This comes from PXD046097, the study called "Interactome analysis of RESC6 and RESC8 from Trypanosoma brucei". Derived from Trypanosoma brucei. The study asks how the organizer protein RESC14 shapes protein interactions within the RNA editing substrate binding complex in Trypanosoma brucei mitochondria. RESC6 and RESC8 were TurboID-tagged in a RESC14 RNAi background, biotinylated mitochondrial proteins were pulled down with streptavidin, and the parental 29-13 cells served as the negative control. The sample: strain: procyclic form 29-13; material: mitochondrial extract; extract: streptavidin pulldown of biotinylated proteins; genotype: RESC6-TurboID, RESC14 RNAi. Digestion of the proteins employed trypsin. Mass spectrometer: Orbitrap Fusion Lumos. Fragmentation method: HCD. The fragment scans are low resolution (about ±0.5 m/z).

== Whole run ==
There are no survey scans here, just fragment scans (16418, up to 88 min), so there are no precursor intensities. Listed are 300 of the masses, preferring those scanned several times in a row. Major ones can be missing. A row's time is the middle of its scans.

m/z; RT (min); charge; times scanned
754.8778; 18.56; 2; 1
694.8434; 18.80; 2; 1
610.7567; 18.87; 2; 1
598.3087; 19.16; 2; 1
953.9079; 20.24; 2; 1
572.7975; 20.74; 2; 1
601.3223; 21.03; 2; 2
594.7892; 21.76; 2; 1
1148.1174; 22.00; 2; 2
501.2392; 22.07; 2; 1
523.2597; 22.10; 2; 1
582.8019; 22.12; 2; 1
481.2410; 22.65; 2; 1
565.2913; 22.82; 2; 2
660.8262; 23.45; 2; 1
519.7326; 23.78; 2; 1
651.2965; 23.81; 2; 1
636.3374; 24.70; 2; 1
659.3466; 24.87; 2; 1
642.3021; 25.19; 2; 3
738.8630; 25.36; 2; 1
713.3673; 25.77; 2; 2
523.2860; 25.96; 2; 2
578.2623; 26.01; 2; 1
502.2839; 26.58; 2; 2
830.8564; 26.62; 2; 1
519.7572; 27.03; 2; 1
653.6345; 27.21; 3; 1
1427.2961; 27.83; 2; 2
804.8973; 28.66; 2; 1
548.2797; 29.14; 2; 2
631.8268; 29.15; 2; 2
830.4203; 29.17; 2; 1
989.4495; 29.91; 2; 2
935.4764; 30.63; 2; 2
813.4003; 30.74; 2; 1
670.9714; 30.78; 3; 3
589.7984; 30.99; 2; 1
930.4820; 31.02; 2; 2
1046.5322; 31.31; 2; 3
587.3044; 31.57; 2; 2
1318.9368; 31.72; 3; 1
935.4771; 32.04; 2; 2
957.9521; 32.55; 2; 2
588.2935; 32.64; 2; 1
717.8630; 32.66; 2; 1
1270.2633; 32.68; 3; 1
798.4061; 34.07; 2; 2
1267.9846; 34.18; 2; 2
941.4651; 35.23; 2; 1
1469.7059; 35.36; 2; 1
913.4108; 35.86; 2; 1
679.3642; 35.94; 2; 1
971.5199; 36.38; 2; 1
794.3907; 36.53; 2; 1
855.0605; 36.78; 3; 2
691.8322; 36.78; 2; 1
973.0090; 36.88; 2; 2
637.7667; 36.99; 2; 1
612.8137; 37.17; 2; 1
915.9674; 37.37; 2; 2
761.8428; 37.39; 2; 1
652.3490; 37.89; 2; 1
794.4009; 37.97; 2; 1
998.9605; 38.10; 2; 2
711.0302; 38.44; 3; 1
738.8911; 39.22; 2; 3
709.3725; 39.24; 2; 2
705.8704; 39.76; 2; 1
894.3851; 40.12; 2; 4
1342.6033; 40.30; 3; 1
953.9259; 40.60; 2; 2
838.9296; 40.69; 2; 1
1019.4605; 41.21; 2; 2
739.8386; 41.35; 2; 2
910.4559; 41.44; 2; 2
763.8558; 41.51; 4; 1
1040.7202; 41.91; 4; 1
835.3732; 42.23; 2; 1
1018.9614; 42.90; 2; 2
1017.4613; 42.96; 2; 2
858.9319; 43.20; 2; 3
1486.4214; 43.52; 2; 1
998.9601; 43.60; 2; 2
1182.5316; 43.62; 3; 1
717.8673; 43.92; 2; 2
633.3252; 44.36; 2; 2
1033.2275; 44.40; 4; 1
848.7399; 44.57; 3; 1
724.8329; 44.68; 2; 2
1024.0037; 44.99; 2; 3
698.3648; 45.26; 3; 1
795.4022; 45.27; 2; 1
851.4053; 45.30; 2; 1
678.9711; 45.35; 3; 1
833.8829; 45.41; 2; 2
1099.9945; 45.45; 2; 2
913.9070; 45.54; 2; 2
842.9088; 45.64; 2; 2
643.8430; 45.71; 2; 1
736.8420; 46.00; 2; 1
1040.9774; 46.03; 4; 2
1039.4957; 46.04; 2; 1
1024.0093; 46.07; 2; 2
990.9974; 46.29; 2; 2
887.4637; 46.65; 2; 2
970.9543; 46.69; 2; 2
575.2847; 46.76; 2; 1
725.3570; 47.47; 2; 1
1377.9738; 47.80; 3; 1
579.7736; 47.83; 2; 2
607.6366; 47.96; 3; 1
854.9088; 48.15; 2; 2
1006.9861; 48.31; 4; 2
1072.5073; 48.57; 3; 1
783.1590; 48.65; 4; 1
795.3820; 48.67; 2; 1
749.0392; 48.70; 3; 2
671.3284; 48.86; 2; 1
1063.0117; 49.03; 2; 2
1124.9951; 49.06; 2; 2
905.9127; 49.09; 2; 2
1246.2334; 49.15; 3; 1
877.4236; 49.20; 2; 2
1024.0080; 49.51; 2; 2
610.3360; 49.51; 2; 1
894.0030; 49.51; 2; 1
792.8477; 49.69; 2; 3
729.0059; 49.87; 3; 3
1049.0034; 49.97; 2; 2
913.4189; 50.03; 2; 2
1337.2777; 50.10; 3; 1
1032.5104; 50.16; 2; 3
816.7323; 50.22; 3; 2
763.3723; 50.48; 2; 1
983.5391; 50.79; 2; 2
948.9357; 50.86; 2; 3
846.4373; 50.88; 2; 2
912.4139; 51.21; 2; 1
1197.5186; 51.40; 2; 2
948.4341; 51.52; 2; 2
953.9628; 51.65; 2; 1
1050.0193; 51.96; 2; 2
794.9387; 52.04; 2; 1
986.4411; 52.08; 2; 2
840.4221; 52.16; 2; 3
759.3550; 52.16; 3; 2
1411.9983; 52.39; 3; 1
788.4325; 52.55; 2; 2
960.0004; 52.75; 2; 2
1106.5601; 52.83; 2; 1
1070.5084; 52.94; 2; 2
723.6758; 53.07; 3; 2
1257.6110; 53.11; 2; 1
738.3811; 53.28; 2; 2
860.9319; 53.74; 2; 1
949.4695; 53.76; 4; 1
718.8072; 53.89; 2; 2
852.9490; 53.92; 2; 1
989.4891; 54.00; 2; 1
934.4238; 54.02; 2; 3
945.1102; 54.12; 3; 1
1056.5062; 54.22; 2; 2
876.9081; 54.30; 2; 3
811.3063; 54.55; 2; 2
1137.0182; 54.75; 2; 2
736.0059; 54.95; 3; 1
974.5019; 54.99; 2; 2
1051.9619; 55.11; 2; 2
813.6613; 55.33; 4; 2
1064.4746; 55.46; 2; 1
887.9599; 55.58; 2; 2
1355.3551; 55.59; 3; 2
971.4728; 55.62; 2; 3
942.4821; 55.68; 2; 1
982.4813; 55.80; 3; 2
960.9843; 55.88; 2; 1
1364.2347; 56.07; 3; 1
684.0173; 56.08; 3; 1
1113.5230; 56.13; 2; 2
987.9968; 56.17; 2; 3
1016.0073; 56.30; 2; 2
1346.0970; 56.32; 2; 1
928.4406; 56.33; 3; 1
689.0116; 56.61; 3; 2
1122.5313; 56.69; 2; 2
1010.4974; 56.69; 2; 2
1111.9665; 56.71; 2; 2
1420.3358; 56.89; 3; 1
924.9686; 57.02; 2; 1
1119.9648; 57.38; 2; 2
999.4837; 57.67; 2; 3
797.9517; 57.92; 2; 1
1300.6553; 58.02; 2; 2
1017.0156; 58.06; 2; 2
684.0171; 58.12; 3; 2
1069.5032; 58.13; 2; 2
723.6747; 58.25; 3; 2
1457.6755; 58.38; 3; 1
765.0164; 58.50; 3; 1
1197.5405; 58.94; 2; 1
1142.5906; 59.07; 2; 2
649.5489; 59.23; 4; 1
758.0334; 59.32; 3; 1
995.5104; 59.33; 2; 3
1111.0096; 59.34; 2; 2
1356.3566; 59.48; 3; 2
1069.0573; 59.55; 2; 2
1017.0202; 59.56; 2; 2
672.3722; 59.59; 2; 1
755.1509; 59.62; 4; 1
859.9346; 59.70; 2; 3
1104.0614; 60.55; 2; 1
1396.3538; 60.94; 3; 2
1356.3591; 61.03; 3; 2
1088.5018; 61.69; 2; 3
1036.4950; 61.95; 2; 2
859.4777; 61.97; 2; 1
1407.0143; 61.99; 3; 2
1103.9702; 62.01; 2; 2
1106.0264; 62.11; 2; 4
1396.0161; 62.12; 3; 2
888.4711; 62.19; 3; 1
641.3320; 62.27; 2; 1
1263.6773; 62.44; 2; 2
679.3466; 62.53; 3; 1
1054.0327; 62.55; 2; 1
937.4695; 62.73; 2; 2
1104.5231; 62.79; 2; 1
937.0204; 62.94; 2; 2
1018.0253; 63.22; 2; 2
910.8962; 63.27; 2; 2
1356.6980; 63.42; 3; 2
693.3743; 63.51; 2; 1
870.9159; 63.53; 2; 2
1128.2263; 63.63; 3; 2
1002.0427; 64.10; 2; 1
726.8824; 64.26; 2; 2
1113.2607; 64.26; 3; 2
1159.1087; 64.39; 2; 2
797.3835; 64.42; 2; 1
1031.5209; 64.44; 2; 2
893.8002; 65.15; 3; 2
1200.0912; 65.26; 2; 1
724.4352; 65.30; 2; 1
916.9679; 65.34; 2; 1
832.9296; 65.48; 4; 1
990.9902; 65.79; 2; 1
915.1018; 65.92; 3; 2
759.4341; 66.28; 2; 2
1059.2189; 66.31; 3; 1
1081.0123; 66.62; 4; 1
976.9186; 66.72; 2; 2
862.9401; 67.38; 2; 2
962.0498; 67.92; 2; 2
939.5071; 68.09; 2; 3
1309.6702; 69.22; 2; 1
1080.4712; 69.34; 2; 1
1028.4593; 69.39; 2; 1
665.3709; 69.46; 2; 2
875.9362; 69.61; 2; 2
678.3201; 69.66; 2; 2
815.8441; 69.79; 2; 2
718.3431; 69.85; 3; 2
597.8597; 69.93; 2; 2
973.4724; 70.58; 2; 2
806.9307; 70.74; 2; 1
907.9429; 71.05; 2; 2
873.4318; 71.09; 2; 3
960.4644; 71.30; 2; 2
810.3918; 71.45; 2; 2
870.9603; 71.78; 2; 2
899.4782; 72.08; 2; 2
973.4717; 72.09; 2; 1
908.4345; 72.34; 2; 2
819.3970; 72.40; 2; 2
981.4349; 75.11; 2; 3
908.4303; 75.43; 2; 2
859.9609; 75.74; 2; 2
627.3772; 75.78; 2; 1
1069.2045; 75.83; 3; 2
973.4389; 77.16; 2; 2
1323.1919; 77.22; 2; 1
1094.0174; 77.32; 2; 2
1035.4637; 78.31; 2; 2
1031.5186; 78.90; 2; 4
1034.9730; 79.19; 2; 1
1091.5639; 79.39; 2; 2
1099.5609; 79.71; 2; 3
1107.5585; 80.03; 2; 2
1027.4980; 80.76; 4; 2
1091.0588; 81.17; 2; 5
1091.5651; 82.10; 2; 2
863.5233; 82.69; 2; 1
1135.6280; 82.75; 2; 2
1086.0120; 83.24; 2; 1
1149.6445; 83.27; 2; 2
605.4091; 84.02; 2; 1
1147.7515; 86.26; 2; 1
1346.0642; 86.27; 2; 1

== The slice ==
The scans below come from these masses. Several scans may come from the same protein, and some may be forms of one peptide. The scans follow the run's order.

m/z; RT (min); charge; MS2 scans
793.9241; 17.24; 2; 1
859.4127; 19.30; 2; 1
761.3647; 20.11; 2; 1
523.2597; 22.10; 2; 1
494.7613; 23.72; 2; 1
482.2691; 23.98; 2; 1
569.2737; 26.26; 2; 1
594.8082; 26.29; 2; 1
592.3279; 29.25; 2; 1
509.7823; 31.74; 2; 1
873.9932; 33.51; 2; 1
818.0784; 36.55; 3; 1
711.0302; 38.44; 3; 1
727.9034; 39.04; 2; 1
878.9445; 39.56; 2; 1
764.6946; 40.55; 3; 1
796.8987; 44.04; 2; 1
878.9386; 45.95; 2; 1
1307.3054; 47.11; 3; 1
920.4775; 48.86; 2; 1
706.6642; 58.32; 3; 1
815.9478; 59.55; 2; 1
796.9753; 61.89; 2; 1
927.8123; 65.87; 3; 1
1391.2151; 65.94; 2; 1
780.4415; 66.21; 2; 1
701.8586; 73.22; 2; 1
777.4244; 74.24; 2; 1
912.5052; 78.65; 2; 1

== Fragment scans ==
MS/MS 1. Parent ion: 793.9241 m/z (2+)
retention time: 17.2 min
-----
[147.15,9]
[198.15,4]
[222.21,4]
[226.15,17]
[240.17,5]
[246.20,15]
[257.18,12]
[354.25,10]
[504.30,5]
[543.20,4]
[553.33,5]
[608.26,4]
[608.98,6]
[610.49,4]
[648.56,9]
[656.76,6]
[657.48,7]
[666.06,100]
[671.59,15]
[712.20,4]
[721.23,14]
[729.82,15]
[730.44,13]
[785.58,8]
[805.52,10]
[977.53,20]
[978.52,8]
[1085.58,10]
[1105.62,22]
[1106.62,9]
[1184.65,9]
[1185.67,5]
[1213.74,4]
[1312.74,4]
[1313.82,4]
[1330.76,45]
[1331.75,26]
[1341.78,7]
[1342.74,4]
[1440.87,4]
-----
First choice: KKPQKGDATEEEVK
Posterior probability: 99%
Source protein: 60S ribosomal protein L13 (Tb03.3K10.380, Q57V55)
Peak identities:
* 147.15 = y1
* 240.17 = b2-17
* 246.20 = y2
* 257.18 = b2
* 354.25 = b3
* 504.30 = y4
* 553.33 = y10^2+
* 610.49 = b5
* 666.06 = y12^2+
* 671.59 = b12^2+
* 721.23 = b13^2+ or y13-18^2+
* 729.82 = y13^2+
* 805.52 = y7
* 977.53 = y9
* 978.52 = y9 M+1
* 1105.62 = y10
* 1106.62 = y10 M+1
* 1184.65 = a11
* 1312.74 = y12-18
* 1313.82 = y12-18 M+1
* 1330.76 = y12
* 1331.75 = y12 M+1
* 1341.78 = b12
* 1342.74 = b12 M+1

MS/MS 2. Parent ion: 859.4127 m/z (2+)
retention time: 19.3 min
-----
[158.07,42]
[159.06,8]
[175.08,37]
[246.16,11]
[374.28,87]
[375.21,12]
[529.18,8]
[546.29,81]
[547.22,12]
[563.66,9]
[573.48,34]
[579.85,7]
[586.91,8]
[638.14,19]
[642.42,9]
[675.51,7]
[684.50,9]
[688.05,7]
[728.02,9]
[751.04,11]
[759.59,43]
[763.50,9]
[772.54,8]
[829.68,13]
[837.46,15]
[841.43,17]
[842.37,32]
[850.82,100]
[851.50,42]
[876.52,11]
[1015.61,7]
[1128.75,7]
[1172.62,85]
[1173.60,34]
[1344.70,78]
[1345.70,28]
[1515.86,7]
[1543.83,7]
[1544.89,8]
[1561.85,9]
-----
First choice: AENEELRNTDGDKAR
Posterior probability: 99%
Source protein: Flagellar attachment zone protein 1 conserved domain-containing protein (Tb07.28B13.760, Q57WE8)
Peak identities:
* 175.08 = y1
* 246.16 = y2
* 374.28 = y3
* 375.21 = y3 M+1
* 546.29 = y5
* 547.22 = y5 M+1
* 573.48 = y10^2+ or b5
* 586.91 = b10^2+
* 638.14 = y11^2+
* 728.02 = b13-18^2+
* 759.59 = y13^2+
* 763.50 = b14-18^2+
* 772.54 = b14^2+
* 842.37 = b7
* 850.82 = parent-18^2+
* 876.52 = y8
* 1015.61 = y9-17
* 1128.75 = y10-17
* 1172.62 = b10
* 1173.60 = b10 M+1
* 1344.70 = b12
* 1345.70 = b12 M+1
* 1515.86 = a14
* 1543.83 = b14
* 1544.89 = b14 M+1

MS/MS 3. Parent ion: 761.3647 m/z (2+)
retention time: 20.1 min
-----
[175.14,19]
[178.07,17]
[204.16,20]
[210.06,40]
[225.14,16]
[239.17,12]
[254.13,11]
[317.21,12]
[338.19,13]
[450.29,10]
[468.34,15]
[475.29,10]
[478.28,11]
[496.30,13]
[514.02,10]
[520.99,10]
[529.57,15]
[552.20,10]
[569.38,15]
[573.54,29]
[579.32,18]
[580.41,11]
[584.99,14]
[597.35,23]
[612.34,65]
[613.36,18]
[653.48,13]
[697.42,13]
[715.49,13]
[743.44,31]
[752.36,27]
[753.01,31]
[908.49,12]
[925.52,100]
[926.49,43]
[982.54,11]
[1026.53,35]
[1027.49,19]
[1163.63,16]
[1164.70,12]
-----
First choice: GTLSHTPTDHHYR
Posterior probability: 99%
Source protein: Methyltransferase (Tb11.02.5100, Q384U7)
Peak identities:
* 175.14 = y1
* 254.13 = b3-18
* 338.19 = y2
* 468.34 = a5
* 475.29 = y3
* 478.28 = b5-18
* 496.30 = b5
* 514.02 = y8^2+
* 569.38 = a6
* 579.32 = b6-18
* 597.35 = b6
* 612.34 = y4
* 613.36 = y4 M+1
* 752.36 = parent-18^2+
* 908.49 = y7-17
* 925.52 = y7
* 926.49 = y7 M+1
* 1026.53 = y8
* 1027.49 = y8 M+1
* 1163.63 = y9
* 1164.70 = y9 M+1

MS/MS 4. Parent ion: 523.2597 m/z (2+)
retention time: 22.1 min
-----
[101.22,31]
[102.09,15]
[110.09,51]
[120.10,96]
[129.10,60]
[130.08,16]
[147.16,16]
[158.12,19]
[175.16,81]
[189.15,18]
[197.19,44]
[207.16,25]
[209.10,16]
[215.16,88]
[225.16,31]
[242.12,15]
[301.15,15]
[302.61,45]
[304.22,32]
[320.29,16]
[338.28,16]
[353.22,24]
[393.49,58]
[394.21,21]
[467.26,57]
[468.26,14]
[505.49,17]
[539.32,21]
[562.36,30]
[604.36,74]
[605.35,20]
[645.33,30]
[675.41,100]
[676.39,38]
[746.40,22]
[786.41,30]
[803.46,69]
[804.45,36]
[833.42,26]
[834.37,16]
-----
First choice: ELQAHYER
Posterior probability: 99%
Source protein: 2-oxoisovalerate dehydrogenase subunit alpha (Tb10.70.7550, Q38CH4)
Peak identities:
* 110.09 = imm H
* 158.12 = y1-17
* 175.16 = y1
* 215.16 = a2
* 225.16 = b2-18
* 302.61 = y4^2+
* 304.22 = y2
* 338.28 = y5^2+
* 353.22 = b3-18
* 467.26 = y3
* 468.26 = y3 M+1
* 562.36 = b5-17
* 604.36 = y4
* 605.35 = y4 M+1
* 675.41 = y5
* 676.39 = y5 M+1
* 803.46 = y6
* 804.45 = y6 M+1

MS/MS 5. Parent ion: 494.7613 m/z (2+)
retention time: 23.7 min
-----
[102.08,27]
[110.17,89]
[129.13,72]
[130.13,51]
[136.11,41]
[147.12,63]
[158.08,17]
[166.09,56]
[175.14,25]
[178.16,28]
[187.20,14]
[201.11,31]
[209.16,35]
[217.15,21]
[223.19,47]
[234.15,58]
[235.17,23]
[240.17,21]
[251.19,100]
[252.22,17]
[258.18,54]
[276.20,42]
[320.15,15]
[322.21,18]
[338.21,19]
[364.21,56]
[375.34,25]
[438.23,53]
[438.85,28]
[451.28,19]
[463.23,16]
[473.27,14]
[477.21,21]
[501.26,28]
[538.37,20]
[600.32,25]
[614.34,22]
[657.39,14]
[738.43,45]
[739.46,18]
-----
First choice: LHAEYVEK
Posterior probability: 99%
Source protein: Kinetoplast polyadenylation/uridylation factor 1 (10C8.390, Q587F7)
Peak identities:
* 110.17 = imm H
* 129.13 = y1-18
* 136.11 = imm Y
* 147.12 = y1
* 223.19 = a2
* 251.19 = b2
* 276.20 = y2
* 322.21 = b3
* 375.34 = y3
* 438.23 = y7^2+
* 451.28 = b4
* 538.37 = y4
* 614.34 = b5
* 738.43 = y6
* 739.46 = y6 M+1

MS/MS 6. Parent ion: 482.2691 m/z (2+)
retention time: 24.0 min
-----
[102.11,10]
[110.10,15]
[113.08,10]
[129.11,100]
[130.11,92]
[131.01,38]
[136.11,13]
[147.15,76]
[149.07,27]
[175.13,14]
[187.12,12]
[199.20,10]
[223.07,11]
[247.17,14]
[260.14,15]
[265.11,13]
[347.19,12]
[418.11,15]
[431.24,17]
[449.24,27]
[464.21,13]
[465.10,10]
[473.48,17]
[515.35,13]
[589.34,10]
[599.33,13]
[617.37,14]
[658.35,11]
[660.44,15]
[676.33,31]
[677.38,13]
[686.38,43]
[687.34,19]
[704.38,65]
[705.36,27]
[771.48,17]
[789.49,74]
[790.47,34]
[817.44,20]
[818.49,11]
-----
First choice: EYRPASLK
Posterior probability: 99%
Source protein: Hypoxanthine-guanine phosphoribosyltransferase, putative (Tb10.70.6660, Q38CA1)
Peak identities:
* 102.11 = a1
* 129.11 = y1-18
* 136.11 = imm Y
* 147.15 = y1
* 260.14 = y2
* 265.11 = a2
* 347.19 = y3
* 431.24 = b3-18
* 449.24 = b3
* 473.48 = parent-18^2+
* 515.35 = y5
* 589.34 = a5
* 599.33 = b5-18
* 617.37 = b5
* 686.38 = b6-18
* 704.38 = b6
* 705.36 = b6 M+1
* 817.44 = b7
* 818.49 = b7 M+1

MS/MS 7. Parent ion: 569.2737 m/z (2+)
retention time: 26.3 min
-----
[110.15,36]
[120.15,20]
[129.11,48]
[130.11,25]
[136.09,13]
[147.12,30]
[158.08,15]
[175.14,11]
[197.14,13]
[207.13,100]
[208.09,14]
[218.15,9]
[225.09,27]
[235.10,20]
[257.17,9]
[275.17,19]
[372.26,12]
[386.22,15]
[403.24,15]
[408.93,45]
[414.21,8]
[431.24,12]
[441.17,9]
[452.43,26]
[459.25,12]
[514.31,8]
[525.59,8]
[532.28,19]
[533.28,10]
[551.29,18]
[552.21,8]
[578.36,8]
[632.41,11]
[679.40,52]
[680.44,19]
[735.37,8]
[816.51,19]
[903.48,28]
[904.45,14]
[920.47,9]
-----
First choice: SFSHFEQGAK
Posterior probability: 99%
Source protein: Methyltransferase (Tb11.02.5100, Q384U7)
Peak identities:
* 110.15 = imm H
* 120.15 = imm F
* 129.11 = y1-18
* 147.12 = y1
* 207.13 = a2
* 218.15 = y2
* 235.10 = b2
* 257.17 = y3-18
* 275.17 = y3
* 386.22 = y4-17
* 403.24 = y4
* 408.93 = y7^2+
* 431.24 = a4
* 441.17 = b4-18
* 452.43 = y8^2+
* 459.25 = b4
* 514.31 = y5-18
* 525.59 = y9^2+
* 532.28 = y5
* 679.40 = y6
* 680.44 = y6 M+1
* 735.37 = b6
* 816.51 = y7
* 903.48 = y8
* 904.45 = y8 M+1
* 920.47 = b8

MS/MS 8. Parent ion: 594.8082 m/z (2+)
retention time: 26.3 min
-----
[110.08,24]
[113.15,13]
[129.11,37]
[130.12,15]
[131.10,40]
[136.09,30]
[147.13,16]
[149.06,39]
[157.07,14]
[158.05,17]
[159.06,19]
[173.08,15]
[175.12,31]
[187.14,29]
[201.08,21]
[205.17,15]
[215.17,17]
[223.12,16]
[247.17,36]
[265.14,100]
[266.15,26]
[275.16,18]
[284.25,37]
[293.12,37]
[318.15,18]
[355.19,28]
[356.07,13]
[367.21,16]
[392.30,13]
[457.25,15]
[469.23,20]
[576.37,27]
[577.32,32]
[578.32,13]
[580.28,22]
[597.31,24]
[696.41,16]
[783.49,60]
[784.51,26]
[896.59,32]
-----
First choice: EYLSVQNAHK
Posterior probability: 99%
Source protein: Ubiquinol-cytochrome c reductase complex 14 kDa protein (Tb10.70.2970, Q38BH2)
Peak identities:
* 110.08 = imm H
* 129.11 = y1-18
* 136.09 = imm Y
* 147.13 = y1
* 265.14 = a2
* 275.16 = b2-18
* 284.25 = y2
* 293.12 = b2
* 355.19 = y3
* 392.30 = y7^2+
* 469.23 = y4
* 580.28 = y5-17
* 597.31 = y5
* 696.41 = y6
* 783.49 = y7
* 784.51 = y7 M+1
* 896.59 = y8

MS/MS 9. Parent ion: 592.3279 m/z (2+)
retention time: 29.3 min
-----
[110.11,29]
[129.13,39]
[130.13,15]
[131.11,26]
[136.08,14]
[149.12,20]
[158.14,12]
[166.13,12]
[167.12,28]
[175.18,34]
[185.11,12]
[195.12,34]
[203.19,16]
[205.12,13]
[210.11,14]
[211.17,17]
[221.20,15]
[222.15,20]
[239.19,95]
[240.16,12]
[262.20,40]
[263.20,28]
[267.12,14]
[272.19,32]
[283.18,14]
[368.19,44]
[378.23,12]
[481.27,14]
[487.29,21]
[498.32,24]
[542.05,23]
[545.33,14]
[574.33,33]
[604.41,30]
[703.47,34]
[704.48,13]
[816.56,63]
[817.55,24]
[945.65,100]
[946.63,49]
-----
First choice: THELVTSQLR
Posterior probability: 99%
Source protein: Electron transfer flavoprotein-ubiquinone oxidoreductase (Tb08.29O4.390, Q57VN1)
Peak identities:
* 110.11 = imm H
* 158.14 = y1-17
* 175.18 = y1
* 211.17 = a2
* 221.20 = b2-18
* 222.15 = b2-17
* 239.19 = b2
* 368.19 = b3
* 481.27 = b4
* 542.05 = y9^2+
* 604.41 = y5
* 703.47 = y6
* 704.48 = y6 M+1
* 816.56 = y7
* 817.55 = y7 M+1
* 945.65 = y8
* 946.63 = y8 M+1

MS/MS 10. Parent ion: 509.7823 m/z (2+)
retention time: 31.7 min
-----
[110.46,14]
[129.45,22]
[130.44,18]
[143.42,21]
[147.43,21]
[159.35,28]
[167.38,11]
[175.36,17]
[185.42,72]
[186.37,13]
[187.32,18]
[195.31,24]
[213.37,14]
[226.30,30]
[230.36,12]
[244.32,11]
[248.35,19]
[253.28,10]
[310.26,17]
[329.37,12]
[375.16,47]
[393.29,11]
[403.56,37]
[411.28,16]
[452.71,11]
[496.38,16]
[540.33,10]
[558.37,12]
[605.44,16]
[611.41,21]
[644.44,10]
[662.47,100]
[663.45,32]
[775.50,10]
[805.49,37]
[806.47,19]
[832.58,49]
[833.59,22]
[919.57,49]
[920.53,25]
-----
First choice: VSGIGTESIR
Posterior probability: 99%
Source protein: Mitochondrial RNA binding complex 1 subunit (Tb03.30P12.70, Q57ZF2)
Peak identities:
* 159.35 = a2
* 175.36 = y1
* 187.32 = b2
* 226.30 = b3-18
* 244.32 = b3
* 329.37 = a4
* 375.16 = y3
* 605.44 = y5
* 644.44 = b7
* 662.47 = y6
* 663.45 = y6 M+1
* 775.50 = y7
* 832.58 = y8
* 833.59 = y8 M+1
* 919.57 = y9
* 920.53 = y9 M+1

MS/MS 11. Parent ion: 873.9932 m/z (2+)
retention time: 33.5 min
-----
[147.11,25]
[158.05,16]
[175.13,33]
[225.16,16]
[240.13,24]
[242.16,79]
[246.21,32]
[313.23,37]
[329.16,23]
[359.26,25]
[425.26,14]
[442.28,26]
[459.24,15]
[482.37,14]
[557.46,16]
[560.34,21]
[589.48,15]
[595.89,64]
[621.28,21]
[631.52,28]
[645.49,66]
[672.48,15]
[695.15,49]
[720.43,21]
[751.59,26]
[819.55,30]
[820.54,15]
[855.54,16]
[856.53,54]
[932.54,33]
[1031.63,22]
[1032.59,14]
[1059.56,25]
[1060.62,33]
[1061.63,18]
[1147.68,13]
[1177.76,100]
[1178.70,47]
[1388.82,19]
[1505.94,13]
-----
First choice: LQAEKPGVHDDVVLVK
Posterior probability: 99%
Source protein: 2-oxoglutarate dehydrogenase subunit, putative (Tb11.47.0004, Q387A7)
Peak identities:
* 147.11 = y1
* 225.16 = b2-17
* 242.16 = b2
* 246.21 = y2
* 313.23 = b3
* 359.26 = y3
* 425.26 = b4-17
* 442.28 = b4
* 557.46 = y5
* 589.48 = y11^2+
* 595.89 = b11^2+
* 645.49 = b12^2+
* 672.48 = y6
* 695.15 = b13^2+
* 751.59 = b14^2+
* 1177.76 = y11
* 1178.70 = y11 M+1
* 1388.82 = b13
* 1505.94 = y14

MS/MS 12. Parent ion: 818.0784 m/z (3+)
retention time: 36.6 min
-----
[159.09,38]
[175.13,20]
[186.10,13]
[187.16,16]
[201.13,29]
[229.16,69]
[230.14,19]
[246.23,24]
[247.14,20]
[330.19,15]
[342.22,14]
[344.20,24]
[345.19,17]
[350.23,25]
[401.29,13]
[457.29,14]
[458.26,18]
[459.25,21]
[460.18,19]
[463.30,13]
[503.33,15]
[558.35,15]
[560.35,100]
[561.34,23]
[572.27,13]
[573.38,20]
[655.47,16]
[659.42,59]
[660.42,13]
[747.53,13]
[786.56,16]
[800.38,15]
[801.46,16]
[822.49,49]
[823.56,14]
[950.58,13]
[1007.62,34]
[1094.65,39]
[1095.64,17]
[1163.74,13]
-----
First choice: LVHLLQEQSENDEDDKAQAIR picked at isotope +1
Posterior probability: 85%
Source protein: Methyltransferase (Tb11.02.5100, Q384U7)
Peak identities:
* 175.13 = y1
* 342.22 = y3-17
* 350.23 = b3
* 401.29 = y7^2+
* 463.30 = b4
* 558.35 = y5
* 801.46 = y7

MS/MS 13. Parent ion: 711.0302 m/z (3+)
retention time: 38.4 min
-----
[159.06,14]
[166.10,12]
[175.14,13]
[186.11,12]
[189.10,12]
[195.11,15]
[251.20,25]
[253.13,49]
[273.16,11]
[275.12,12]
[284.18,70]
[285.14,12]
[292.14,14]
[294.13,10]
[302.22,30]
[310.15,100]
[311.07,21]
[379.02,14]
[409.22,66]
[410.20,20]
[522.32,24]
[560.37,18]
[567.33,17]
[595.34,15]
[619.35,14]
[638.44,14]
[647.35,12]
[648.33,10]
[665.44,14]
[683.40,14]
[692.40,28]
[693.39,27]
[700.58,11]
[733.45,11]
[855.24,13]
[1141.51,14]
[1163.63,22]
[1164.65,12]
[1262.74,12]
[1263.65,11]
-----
First choice: IHATPVLHVNSNDVEAC[+57.0215]VR
Posterior probability: 99%
Source protein: 2-oxoglutarate dehydrogenase subunit, putative (Tb11.47.0004, Q387A7)
Peak identities:
* 175.14 = y1
* 251.20 = b2
* 253.13 = y4^2+
* 294.13 = a3
* 310.15 = b6^2+
* 619.35 = b6
* 700.58 = y12^2+
* 733.45 = y6
* 855.24 = y15^2+
* 1163.63 = y10
* 1164.65 = y10 M+1
* 1262.74 = y11
* 1263.65 = y11 M+1

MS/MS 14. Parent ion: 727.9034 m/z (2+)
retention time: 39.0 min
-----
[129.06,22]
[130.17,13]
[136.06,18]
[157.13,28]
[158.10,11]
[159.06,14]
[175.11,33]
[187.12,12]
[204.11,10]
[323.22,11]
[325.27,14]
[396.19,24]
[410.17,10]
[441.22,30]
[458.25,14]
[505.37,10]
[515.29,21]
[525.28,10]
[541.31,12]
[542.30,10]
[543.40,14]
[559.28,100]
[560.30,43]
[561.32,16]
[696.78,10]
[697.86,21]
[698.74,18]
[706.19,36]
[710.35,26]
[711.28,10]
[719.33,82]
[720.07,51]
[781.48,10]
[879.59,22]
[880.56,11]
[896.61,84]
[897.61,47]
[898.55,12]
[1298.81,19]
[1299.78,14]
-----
First choice: RPTVTLLDTPGER
Posterior probability: 90%
Source protein: Translation initiation factor IF-2, putative (Tb08.30K1.810, Q57TS5)
Peak identities:
* 129.06 = a1
* 157.13 = y1-18
* 175.11 = y1
* 441.22 = y4-17
* 458.25 = y4
* 541.31 = y5-18
* 559.28 = y5
* 560.30 = y5 M+1
* 719.33 = parent-18^2+
* 781.48 = b7
* 879.59 = b8-17
* 880.56 = b8-17 M+1
* 896.61 = b8
* 897.61 = b8 M+1
* 1298.81 = y12
* 1299.78 = y12 M+1

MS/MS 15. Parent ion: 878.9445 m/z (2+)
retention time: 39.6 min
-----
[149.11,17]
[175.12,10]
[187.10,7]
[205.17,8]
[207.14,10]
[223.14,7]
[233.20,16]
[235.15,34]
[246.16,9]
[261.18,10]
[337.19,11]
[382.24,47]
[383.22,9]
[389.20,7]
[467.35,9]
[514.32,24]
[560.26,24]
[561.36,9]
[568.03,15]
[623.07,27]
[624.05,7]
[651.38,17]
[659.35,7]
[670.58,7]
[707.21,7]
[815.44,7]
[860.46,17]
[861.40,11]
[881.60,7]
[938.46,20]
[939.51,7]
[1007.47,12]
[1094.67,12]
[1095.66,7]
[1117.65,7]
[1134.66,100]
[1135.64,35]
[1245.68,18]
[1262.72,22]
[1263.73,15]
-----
First choice: YAFIQPVGTEHPNQR
Posterior probability: 99%
Source protein: RanBP2-type domain-containing protein (Tb09.211.2790, Q38DM6)
Peak identities:
* 175.12 = y1
* 207.14 = a2
* 235.15 = b2
* 382.24 = b3
* 383.22 = b3 M+1
* 467.35 = a4
* 514.32 = y4
* 568.03 = y10^2+
* 651.38 = y5
* 881.60 = y7
* 938.46 = y8
* 939.51 = y8 M+1
* 1117.65 = y10-17
* 1134.66 = y10
* 1135.64 = y10 M+1
* 1245.68 = y11-17
* 1262.72 = y11
* 1263.73 = y11 M+1

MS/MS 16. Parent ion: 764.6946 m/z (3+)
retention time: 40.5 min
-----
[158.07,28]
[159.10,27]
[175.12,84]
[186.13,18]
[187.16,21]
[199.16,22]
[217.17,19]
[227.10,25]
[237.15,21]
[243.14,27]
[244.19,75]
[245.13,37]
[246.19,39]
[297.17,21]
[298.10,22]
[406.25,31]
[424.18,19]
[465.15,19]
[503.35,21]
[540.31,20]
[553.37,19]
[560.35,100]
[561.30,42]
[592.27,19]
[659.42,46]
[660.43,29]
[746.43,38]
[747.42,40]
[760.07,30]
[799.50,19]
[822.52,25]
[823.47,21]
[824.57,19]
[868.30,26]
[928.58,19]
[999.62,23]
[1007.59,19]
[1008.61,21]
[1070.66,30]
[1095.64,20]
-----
First choice: EDAGNASEGYDLAAEKEANLPK
Posterior probability: 90%
Source protein: 2-oxoglutarate dehydrogenase subunit, putative (Tb11.47.0004, Q387A7)
Peak identities:
* 217.17 = a2
* 227.10 = b2-18 or y2-17
* 244.19 = y2
* 298.10 = b3-18
* 465.15 = y8^2+
* 540.31 = b6-18
* 592.27 = y11^2+
* 747.42 = b15^2+
* 760.07 = y14^2+
* 799.50 = y7
* 868.30 = y16^2+
* 928.58 = y8
* 999.62 = y9
* 1070.66 = y10

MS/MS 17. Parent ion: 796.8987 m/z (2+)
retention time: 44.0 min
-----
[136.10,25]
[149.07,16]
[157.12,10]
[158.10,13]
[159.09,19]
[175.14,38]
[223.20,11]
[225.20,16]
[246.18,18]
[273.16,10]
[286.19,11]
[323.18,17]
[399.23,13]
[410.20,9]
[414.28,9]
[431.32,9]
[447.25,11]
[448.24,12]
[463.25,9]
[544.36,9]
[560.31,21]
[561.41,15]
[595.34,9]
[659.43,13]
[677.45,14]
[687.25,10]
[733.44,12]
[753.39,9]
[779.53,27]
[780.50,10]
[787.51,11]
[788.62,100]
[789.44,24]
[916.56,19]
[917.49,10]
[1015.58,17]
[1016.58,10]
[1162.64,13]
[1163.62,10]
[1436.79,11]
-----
First choice: RLEQMEEVFQQR
Posterior probability: 99%
Source protein: Kinetoplast polyadenylation/uridylation factor 1 (10C8.390, Q587F7)
Peak identities:
* 157.12 = y1-18
* 158.10 = y1-17
* 175.14 = y1
* 286.19 = y2-17
* 399.23 = b3
* 414.28 = y3-17
* 431.32 = y3
* 560.31 = y4-18
* 659.43 = y5-18
* 677.45 = y5
* 787.51 = b6
* 916.56 = b7
* 1015.58 = b8
* 1016.58 = b8 M+1
* 1162.64 = b9
* 1163.62 = b9 M+1
* 1436.79 = y11

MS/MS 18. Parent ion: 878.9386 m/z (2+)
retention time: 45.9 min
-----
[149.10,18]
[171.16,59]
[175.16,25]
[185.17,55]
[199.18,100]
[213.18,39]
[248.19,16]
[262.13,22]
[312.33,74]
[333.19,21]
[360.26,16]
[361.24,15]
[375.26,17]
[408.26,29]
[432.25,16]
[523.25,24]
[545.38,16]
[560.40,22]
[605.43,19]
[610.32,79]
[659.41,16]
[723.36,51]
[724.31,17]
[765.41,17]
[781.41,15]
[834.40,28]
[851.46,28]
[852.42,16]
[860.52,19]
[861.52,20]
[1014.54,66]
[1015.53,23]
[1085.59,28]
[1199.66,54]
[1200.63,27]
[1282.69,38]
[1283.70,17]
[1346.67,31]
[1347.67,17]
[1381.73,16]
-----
First choice: VVLVM[+15.9949]NAYQISDC[+57.0215]TK
Posterior probability: 99%
Source protein: Mitochondrial RNA binding complex 1 subunit (Tb03.30P12.70, Q57ZF2)
Peak identities:
* 171.16 = a2
* 199.18 = b2
* 248.19 = y2
* 312.33 = b3
* 408.26 = y3
* 523.25 = y4
* 610.32 = y5
* 723.36 = y6
* 724.31 = y6 M+1
* 834.40 = y7-17
* 851.46 = y7
* 852.42 = y7 M+1
* 1014.54 = y8
* 1015.53 = y8 M+1
* 1085.59 = y9
* 1199.66 = y10
* 1200.63 = y10 M+1
* 1346.67 = y11
* 1347.67 = y11 M+1

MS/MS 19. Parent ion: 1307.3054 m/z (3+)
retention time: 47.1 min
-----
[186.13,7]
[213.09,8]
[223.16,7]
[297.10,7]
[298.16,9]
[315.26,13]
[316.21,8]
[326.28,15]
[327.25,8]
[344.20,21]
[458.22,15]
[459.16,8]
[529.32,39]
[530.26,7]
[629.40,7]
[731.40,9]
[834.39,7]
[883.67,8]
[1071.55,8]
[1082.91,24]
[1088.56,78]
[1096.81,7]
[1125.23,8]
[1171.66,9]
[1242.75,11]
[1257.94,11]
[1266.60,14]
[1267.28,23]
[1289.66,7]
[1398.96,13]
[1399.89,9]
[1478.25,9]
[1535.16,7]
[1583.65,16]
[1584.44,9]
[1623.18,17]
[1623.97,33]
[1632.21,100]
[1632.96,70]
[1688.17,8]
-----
First choice: not identified

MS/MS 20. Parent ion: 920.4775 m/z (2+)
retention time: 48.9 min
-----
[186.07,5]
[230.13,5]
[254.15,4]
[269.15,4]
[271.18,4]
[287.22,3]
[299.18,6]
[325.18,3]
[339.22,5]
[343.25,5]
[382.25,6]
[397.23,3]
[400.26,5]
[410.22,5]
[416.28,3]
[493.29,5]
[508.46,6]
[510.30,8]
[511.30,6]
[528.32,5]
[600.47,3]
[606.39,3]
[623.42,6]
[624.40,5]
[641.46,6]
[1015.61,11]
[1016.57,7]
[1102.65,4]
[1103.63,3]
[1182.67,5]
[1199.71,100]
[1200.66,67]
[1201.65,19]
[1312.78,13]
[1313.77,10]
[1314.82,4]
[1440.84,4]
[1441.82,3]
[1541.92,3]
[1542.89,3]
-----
First choice: GGALTQLPSPGGVC[+57.0215]EIQR
Posterior probability: 90%
Source protein: Mitochondrial RNA binding complex 1 subunit (Tb03.30P12.70, Q57ZF2)
Peak identities:
* 186.07 = b3
* 271.18 = a4
* 299.18 = b4
* 382.25 = b5-18
* 400.26 = b5
* 416.28 = y3
* 508.46 = y9^2+
* 510.30 = b6-18
* 600.47 = y11^2+
* 623.42 = b7-18
* 641.46 = b7
* 1015.61 = y9
* 1016.57 = y9 M+1
* 1102.65 = y10
* 1103.63 = y10 M+1
* 1182.67 = y11-17
* 1199.71 = y11
* 1200.66 = y11 M+1
* 1312.78 = y12
* 1313.77 = y12 M+1
* 1440.84 = y13
* 1441.82 = y13 M+1
* 1541.92 = y14
* 1542.89 = y14 M+1

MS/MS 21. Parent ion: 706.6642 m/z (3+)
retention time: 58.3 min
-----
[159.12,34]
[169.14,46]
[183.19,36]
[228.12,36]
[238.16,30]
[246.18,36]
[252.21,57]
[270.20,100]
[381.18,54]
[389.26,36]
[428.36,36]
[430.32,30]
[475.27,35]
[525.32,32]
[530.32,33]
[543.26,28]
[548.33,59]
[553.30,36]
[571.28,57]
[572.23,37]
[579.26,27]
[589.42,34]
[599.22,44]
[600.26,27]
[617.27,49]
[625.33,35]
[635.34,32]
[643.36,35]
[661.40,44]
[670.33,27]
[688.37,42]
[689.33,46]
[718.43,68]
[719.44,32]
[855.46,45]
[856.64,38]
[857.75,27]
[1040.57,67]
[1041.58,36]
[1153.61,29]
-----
First choice: YGC[+57.0215]LQDDLINAHGWWNR
Posterior probability: 90%
Source protein: Ubiquinol-cytochrome c reductase complex 14 kDa protein (Tb10.70.2970, Q38BH2)
Peak identities:
* 159.12 = imm W
* 238.16 = y3^2+
* 381.18 = b3
* 428.36 = y6^2+
* 475.27 = y3
* 643.36 = y4-18
* 661.40 = y4
* 718.43 = y5
* 719.44 = y5 M+1
* 855.46 = y6
* 1040.57 = y8
* 1041.58 = y8 M+1
* 1153.61 = y9

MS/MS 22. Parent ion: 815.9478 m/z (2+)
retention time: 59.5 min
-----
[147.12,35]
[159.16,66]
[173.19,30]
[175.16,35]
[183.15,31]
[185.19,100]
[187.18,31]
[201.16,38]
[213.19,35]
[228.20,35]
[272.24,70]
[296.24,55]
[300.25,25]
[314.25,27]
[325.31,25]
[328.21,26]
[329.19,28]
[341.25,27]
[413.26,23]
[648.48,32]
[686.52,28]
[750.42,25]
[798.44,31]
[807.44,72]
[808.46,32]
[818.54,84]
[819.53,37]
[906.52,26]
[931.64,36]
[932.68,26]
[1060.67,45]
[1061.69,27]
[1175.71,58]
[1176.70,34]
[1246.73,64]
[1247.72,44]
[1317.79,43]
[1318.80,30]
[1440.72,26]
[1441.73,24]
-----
First choice: LSLAADELGIQTFPR
Posterior probability: 99%
Source protein: PIN domain-containing protein (Tb11.01.7930, Q381G1)
Peak identities:
* 173.19 = a2
* 175.16 = y1
* 183.15 = b2-18
* 201.16 = b2
* 272.24 = y2
* 296.24 = b3-18
* 314.25 = b3
* 648.48 = y5
* 750.42 = y14-18^2+
* 818.54 = y7
* 819.53 = y7 M+1
* 931.64 = y8
* 932.68 = y8 M+1
* 1060.67 = y9
* 1061.69 = y9 M+1
* 1175.71 = y10
* 1176.70 = y10 M+1
* 1246.73 = y11
* 1247.72 = y11 M+1
* 1317.79 = y12
* 1318.80 = y12 M+1

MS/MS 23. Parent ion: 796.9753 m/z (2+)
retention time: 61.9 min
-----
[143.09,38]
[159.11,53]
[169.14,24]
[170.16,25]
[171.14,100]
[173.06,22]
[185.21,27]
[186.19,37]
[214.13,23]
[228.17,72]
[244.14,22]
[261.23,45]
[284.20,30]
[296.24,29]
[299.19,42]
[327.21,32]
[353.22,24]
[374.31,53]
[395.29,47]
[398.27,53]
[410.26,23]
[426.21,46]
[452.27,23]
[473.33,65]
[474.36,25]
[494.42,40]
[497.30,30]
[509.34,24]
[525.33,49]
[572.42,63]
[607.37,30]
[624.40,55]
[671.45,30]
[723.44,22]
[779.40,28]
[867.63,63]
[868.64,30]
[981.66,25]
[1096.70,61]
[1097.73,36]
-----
First choice: VALNVDNPVVVVLNK
Posterior probability: 99%
Source protein: Translation initiation factor IF-2, putative (Tb08.30K1.810, Q57TS5)
Peak identities:
* 143.09 = a2
* 171.14 = b2
* 244.14 = y2-17
* 261.23 = y2
* 284.20 = b3
* 374.31 = y3
* 398.27 = b4
* 473.33 = y4
* 474.36 = y4 M+1
* 497.30 = b5
* 572.42 = y5
* 671.45 = y6
* 867.63 = y8
* 868.64 = y8 M+1
* 981.66 = y9
* 1096.70 = y10
* 1097.73 = y10 M+1

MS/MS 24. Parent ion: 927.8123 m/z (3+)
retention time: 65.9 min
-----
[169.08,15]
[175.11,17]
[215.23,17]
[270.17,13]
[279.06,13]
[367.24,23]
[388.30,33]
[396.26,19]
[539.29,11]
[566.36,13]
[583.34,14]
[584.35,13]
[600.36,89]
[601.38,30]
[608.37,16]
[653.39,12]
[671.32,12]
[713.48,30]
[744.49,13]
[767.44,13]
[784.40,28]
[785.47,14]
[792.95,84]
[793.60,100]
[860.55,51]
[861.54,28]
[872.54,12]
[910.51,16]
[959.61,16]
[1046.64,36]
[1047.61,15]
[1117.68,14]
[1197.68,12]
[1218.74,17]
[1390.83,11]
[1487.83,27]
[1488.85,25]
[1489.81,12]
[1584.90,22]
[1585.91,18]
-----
First choice: EIASNSSLPALNPPGDTASVFIPDVNR
Posterior probability: 90%
Source protein: Mitochondrial RNA binding complex 1 subunit (Tb03.30P12.70, Q57ZF2)
Peak identities:
* 175.11 = y1
* 215.23 = a2
* 388.30 = y3
* 583.34 = y5-17
* 600.36 = y5
* 601.38 = y5 M+1
* 671.32 = b7-18
* 713.48 = y6
* 744.49 = y14^2+
* 792.95 = y15^2+
* 860.55 = y7
* 861.54 = y7 M+1
* 959.61 = y8
* 1046.64 = y9
* 1047.61 = y9 M+1
* 1117.68 = y10
* 1197.68 = b12 or b24^2+
* 1218.74 = y11
* 1390.83 = y13
* 1487.83 = y14
* 1488.85 = y14 M+1
* 1584.90 = y15
* 1585.91 = y15 M+1

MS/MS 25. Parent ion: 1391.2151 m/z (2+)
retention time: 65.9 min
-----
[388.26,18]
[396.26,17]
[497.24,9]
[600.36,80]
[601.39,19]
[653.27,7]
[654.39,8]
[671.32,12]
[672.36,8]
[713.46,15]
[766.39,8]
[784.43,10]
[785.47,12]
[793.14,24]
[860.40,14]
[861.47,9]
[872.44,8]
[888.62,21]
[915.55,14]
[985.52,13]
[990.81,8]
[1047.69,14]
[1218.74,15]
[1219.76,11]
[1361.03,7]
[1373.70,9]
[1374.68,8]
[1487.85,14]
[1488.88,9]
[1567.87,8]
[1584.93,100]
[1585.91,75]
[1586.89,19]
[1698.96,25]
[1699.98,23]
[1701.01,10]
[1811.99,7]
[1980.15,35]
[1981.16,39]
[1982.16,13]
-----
The same neutral mass as scan 24, at another charge and at about the same time. Shared peaks include that scan's y3, y5, y6, y7, y11, y14, y15 and y15^2+.
First choice: EIASNSSLPALNPPGDTASVFIPDVNR
Posterior probability: 90%
Source protein: Mitochondrial RNA binding complex 1 subunit (Tb03.30P12.70, Q57ZF2)
Peak identities:
* 388.26 = y3
* 497.24 = b5-18
* 600.36 = y5
* 601.39 = y5 M+1
* 671.32 = b7-18
* 713.46 = y6
* 784.43 = b8-18
* 785.47 = b8-17
* 793.14 = y15^2+
* 860.40 = y7
* 861.47 = y7 M+1
* 990.81 = y19^2+
* 1218.74 = y11
* 1219.76 = y11 M+1
* 1373.70 = b14-18 or y13-17
* 1487.85 = y14
* 1488.88 = y14 M+1
* 1567.87 = y15-17
* 1584.93 = y15
* 1585.91 = y15 M+1
* 1698.96 = y16
* 1699.98 = y16 M+1
* 1811.99 = y17
* 1980.15 = y19
* 1981.16 = y19 M+1

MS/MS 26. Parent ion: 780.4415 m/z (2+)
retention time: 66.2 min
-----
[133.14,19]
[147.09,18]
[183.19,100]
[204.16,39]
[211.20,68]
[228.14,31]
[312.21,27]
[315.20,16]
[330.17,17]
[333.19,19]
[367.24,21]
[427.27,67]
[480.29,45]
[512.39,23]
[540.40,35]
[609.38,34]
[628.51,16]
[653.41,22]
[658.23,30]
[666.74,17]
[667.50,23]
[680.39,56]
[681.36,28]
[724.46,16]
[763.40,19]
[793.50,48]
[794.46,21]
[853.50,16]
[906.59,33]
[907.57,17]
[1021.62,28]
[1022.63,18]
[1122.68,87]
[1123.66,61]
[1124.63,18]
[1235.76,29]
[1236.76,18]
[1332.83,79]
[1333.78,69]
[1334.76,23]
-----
First choice: VKPLTDILAEFEGK
Posterior probability: 99%
Source protein: 2-oxoglutarate dehydrogenase subunit, putative (Tb11.47.0004, Q387A7)
Peak identities:
* 147.09 = y1
* 204.16 = y2
* 211.20 = b2-17
* 228.14 = b2
* 315.20 = y3-18
* 333.19 = y3
* 480.29 = y4
* 609.38 = y5
* 680.39 = y6
* 681.36 = y6 M+1
* 793.50 = y7
* 794.46 = y7 M+1
* 906.59 = y8
* 907.57 = y8 M+1
* 1021.62 = y9
* 1022.63 = y9 M+1
* 1122.68 = y10
* 1123.66 = y10 M+1
* 1235.76 = y11
* 1236.76 = y11 M+1
* 1332.83 = y12
* 1333.78 = y12 M+1

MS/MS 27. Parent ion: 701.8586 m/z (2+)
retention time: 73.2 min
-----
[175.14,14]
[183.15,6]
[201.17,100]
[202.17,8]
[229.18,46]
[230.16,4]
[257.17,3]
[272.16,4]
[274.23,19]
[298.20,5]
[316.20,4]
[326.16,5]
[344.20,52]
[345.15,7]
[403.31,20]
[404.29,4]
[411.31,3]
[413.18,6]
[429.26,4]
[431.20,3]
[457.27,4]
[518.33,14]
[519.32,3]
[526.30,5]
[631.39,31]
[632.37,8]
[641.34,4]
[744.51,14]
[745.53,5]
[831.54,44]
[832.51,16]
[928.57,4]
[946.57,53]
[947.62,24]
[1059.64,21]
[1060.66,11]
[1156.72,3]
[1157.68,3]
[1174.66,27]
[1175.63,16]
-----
First choice: none found

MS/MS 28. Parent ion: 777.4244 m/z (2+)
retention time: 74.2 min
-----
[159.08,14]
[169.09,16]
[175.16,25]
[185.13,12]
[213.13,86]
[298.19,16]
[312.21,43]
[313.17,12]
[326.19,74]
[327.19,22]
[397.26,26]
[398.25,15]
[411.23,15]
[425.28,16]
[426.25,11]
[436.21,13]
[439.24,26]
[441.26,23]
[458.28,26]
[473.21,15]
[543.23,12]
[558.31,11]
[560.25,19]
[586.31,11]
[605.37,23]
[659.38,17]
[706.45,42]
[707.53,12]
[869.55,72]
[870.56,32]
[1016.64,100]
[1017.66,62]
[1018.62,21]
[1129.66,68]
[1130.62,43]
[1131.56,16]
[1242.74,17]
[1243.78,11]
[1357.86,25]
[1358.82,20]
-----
First choice: VPDILFYTFPSVR
Posterior probability: 99%
Source protein: Prokaryotic-type class I peptide chain release factors domain-containing protein (Tb06.30P15.550, Q586G6)
Peak identities:
* 169.09 = a2
* 175.16 = y1
* 312.21 = b3
* 397.26 = a4
* 425.28 = b4
* 441.26 = y4-17
* 458.28 = y4
* 605.37 = y5
* 706.45 = y6
* 707.53 = y6 M+1
* 869.55 = y7
* 870.56 = y7 M+1
* 1016.64 = y8
* 1017.66 = y8 M+1
* 1129.66 = y9
* 1130.62 = y9 M+1
* 1242.74 = y10
* 1243.78 = y10 M+1
* 1357.86 = y11
* 1358.82 = y11 M+1

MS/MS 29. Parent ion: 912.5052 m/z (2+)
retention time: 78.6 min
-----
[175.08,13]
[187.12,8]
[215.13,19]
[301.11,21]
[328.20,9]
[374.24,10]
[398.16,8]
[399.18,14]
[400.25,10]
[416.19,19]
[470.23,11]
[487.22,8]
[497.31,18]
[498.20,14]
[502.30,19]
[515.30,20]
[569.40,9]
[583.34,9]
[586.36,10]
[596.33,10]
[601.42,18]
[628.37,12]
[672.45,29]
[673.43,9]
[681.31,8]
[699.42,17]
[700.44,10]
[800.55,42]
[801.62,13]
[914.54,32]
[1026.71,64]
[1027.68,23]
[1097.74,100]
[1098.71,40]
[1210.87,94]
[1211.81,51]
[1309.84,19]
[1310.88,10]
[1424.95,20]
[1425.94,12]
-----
First choice: VDGQDVLAILQAVQQAR
Posterior probability: 99%
Source protein: 2-oxoisovalerate dehydrogenase subunit alpha (Tb10.70.7550, Q38CH4)
Peak identities:
* 175.08 = y1
* 187.12 = a2
* 215.13 = b2
* 374.24 = y3
* 400.25 = b4
* 487.22 = a5
* 497.31 = b5-18
* 502.30 = y4
* 515.30 = b5
* 583.34 = y5-18
* 586.36 = a6
* 596.33 = b6-18
* 601.42 = y5
* 672.45 = y6
* 673.43 = y6 M+1
* 699.42 = a7
* 800.55 = y7
* 801.62 = y7 M+1
* 1026.71 = y9
* 1027.68 = y9 M+1
* 1097.74 = y10
* 1098.71 = y10 M+1
* 1210.87 = y11
* 1211.81 = y11 M+1
* 1309.84 = y12
* 1310.88 = y12 M+1
* 1424.95 = y13
* 1425.94 = y13 M+1

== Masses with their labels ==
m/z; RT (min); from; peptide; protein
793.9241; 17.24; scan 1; KKPQKGDATEEEVK; Tb03.3K10.380
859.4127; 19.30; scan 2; AENEELRNTDGDKAR; Tb07.28B13.760
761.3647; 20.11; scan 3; GTLSHTPTDHHYR; Methyltransferase (Q384U7)
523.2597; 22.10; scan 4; ELQAHYER; 2-oxoisovalerate dehydrogenase subunit alpha (Q38CH4)
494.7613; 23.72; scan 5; LHAEYVEK; 10C8.390
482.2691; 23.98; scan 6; EYRPASLK; Hypoxanthine-guanine phosphoribosyltransferase, putative (Q38CA1)
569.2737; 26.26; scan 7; SFSHFEQGAK; Methyltransferase (Q384U7)
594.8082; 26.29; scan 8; EYLSVQNAHK; Ubiquinol-cytochrome c reductase complex 14 kDa protein (Q38BH2)
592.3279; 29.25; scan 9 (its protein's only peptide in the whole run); THELVTSQLR; Tb08.29O4.390 (rests on one peptide)
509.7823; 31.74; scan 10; VSGIGTESIR; Tb03.30P12.70
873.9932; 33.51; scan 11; LQAEKPGVHDDVVLVK; 2-oxoglutarate dehydrogenase subunit, putative (Q387A7)
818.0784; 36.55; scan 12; LVHLLQEQSENDEDDKAQAIR picked at isotope +1; Methyltransferase (Q384U7)
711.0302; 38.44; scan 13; IHATPVLHVNSNDVEAC[+57.0215]VR; 2-oxoglutarate dehydrogenase subunit, putative (Q387A7)
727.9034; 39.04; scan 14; RPTVTLLDTPGER; Tb08.30K1.810
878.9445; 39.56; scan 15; YAFIQPVGTEHPNQR; RanBP2-type domain-containing protein (Q38DM6)
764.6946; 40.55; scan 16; EDAGNASEGYDLAAEKEANLPK; 2-oxoglutarate dehydrogenase subunit, putative (Q387A7)
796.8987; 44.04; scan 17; RLEQMEEVFQQR; 10C8.390
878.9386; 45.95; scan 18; VVLVM[+15.9949]NAYQISDC[+57.0215]TK; Tb03.30P12.70
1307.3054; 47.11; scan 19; not assigned; -
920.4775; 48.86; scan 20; GGALTQLPSPGGVC[+57.0215]EIQR; Tb03.30P12.70
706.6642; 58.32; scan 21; YGC[+57.0215]LQDDLINAHGWWNR; Ubiquinol-cytochrome c reductase complex 14 kDa protein (Q38BH2)
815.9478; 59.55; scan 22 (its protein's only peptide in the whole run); LSLAADELGIQTFPR; PIN domain-containing protein (Q381G1) (rests on one peptide)
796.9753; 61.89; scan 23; VALNVDNPVVVVLNK; Tb08.30K1.810
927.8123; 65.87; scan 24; EIASNSSLPALNPPGDTASVFIPDVNR; Tb03.30P12.70
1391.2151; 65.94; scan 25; EIASNSSLPALNPPGDTASVFIPDVNR; Tb03.30P12.70
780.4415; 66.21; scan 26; VKPLTDILAEFEGK; 2-oxoglutarate dehydrogenase subunit, putative (Q387A7)
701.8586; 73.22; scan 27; not assigned; -
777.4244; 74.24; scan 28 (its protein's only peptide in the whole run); VPDILFYTFPSVR; Tb06.30P15.550 (rests on one peptide)
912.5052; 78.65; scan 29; VDGQDVLAILQAVQQAR; 2-oxoisovalerate dehydrogenase subunit alpha (Q38CH4)

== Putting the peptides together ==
- Scans 3, 7 and 12: 3 peptides of Methyltransferase (Tb11.02.5100, Q384U7). These scans cover residues 169-178, 391-403 and 478-498 of its 553 residues.
- Scans 4 and 29: 2 peptides of 2-oxoisovalerate dehydrogenase subunit alpha (Tb10.70.7550, Q38CH4). These scans cover residues 275-291 and 402-409 of its 416 residues.
- Scans 5 and 17: 2 peptides of Kinetoplast polyadenylation/uridylation factor 1 (10C8.390, Q587F7). These scans cover residues 768-775 and 796-807 of its 1003 residues.
- Scans 8 and 21: 2 peptides of Ubiquinol-cytochrome c reductase complex 14 kDa protein (Tb10.70.2970, Q38BH2). These scans cover residues 32-41 and 114-130 of its 201 residues.
- Scans 10, 18, 20, 24 and 25: 4 peptides of Mitochondrial RNA binding complex 1 subunit (Tb03.30P12.70, Q57ZF2). These scans cover residues 469-483, 487-513, 535-544 and 589-606 of its 668 residues.
- Scans 11, 13, 16 and 26: 4 peptides of 2-oxoglutarate dehydrogenase subunit, putative (Tb11.47.0004, Q387A7). These scans cover residues 296-309, 440-458, 561-582 and 897-912 of its 1008 residues.
- Scans 14 and 23: 2 peptides of Translation initiation factor IF-2, putative (Tb08.30K1.810, Q57TS5). These scans cover residues 222-234 and 270-284 of its 864 residues.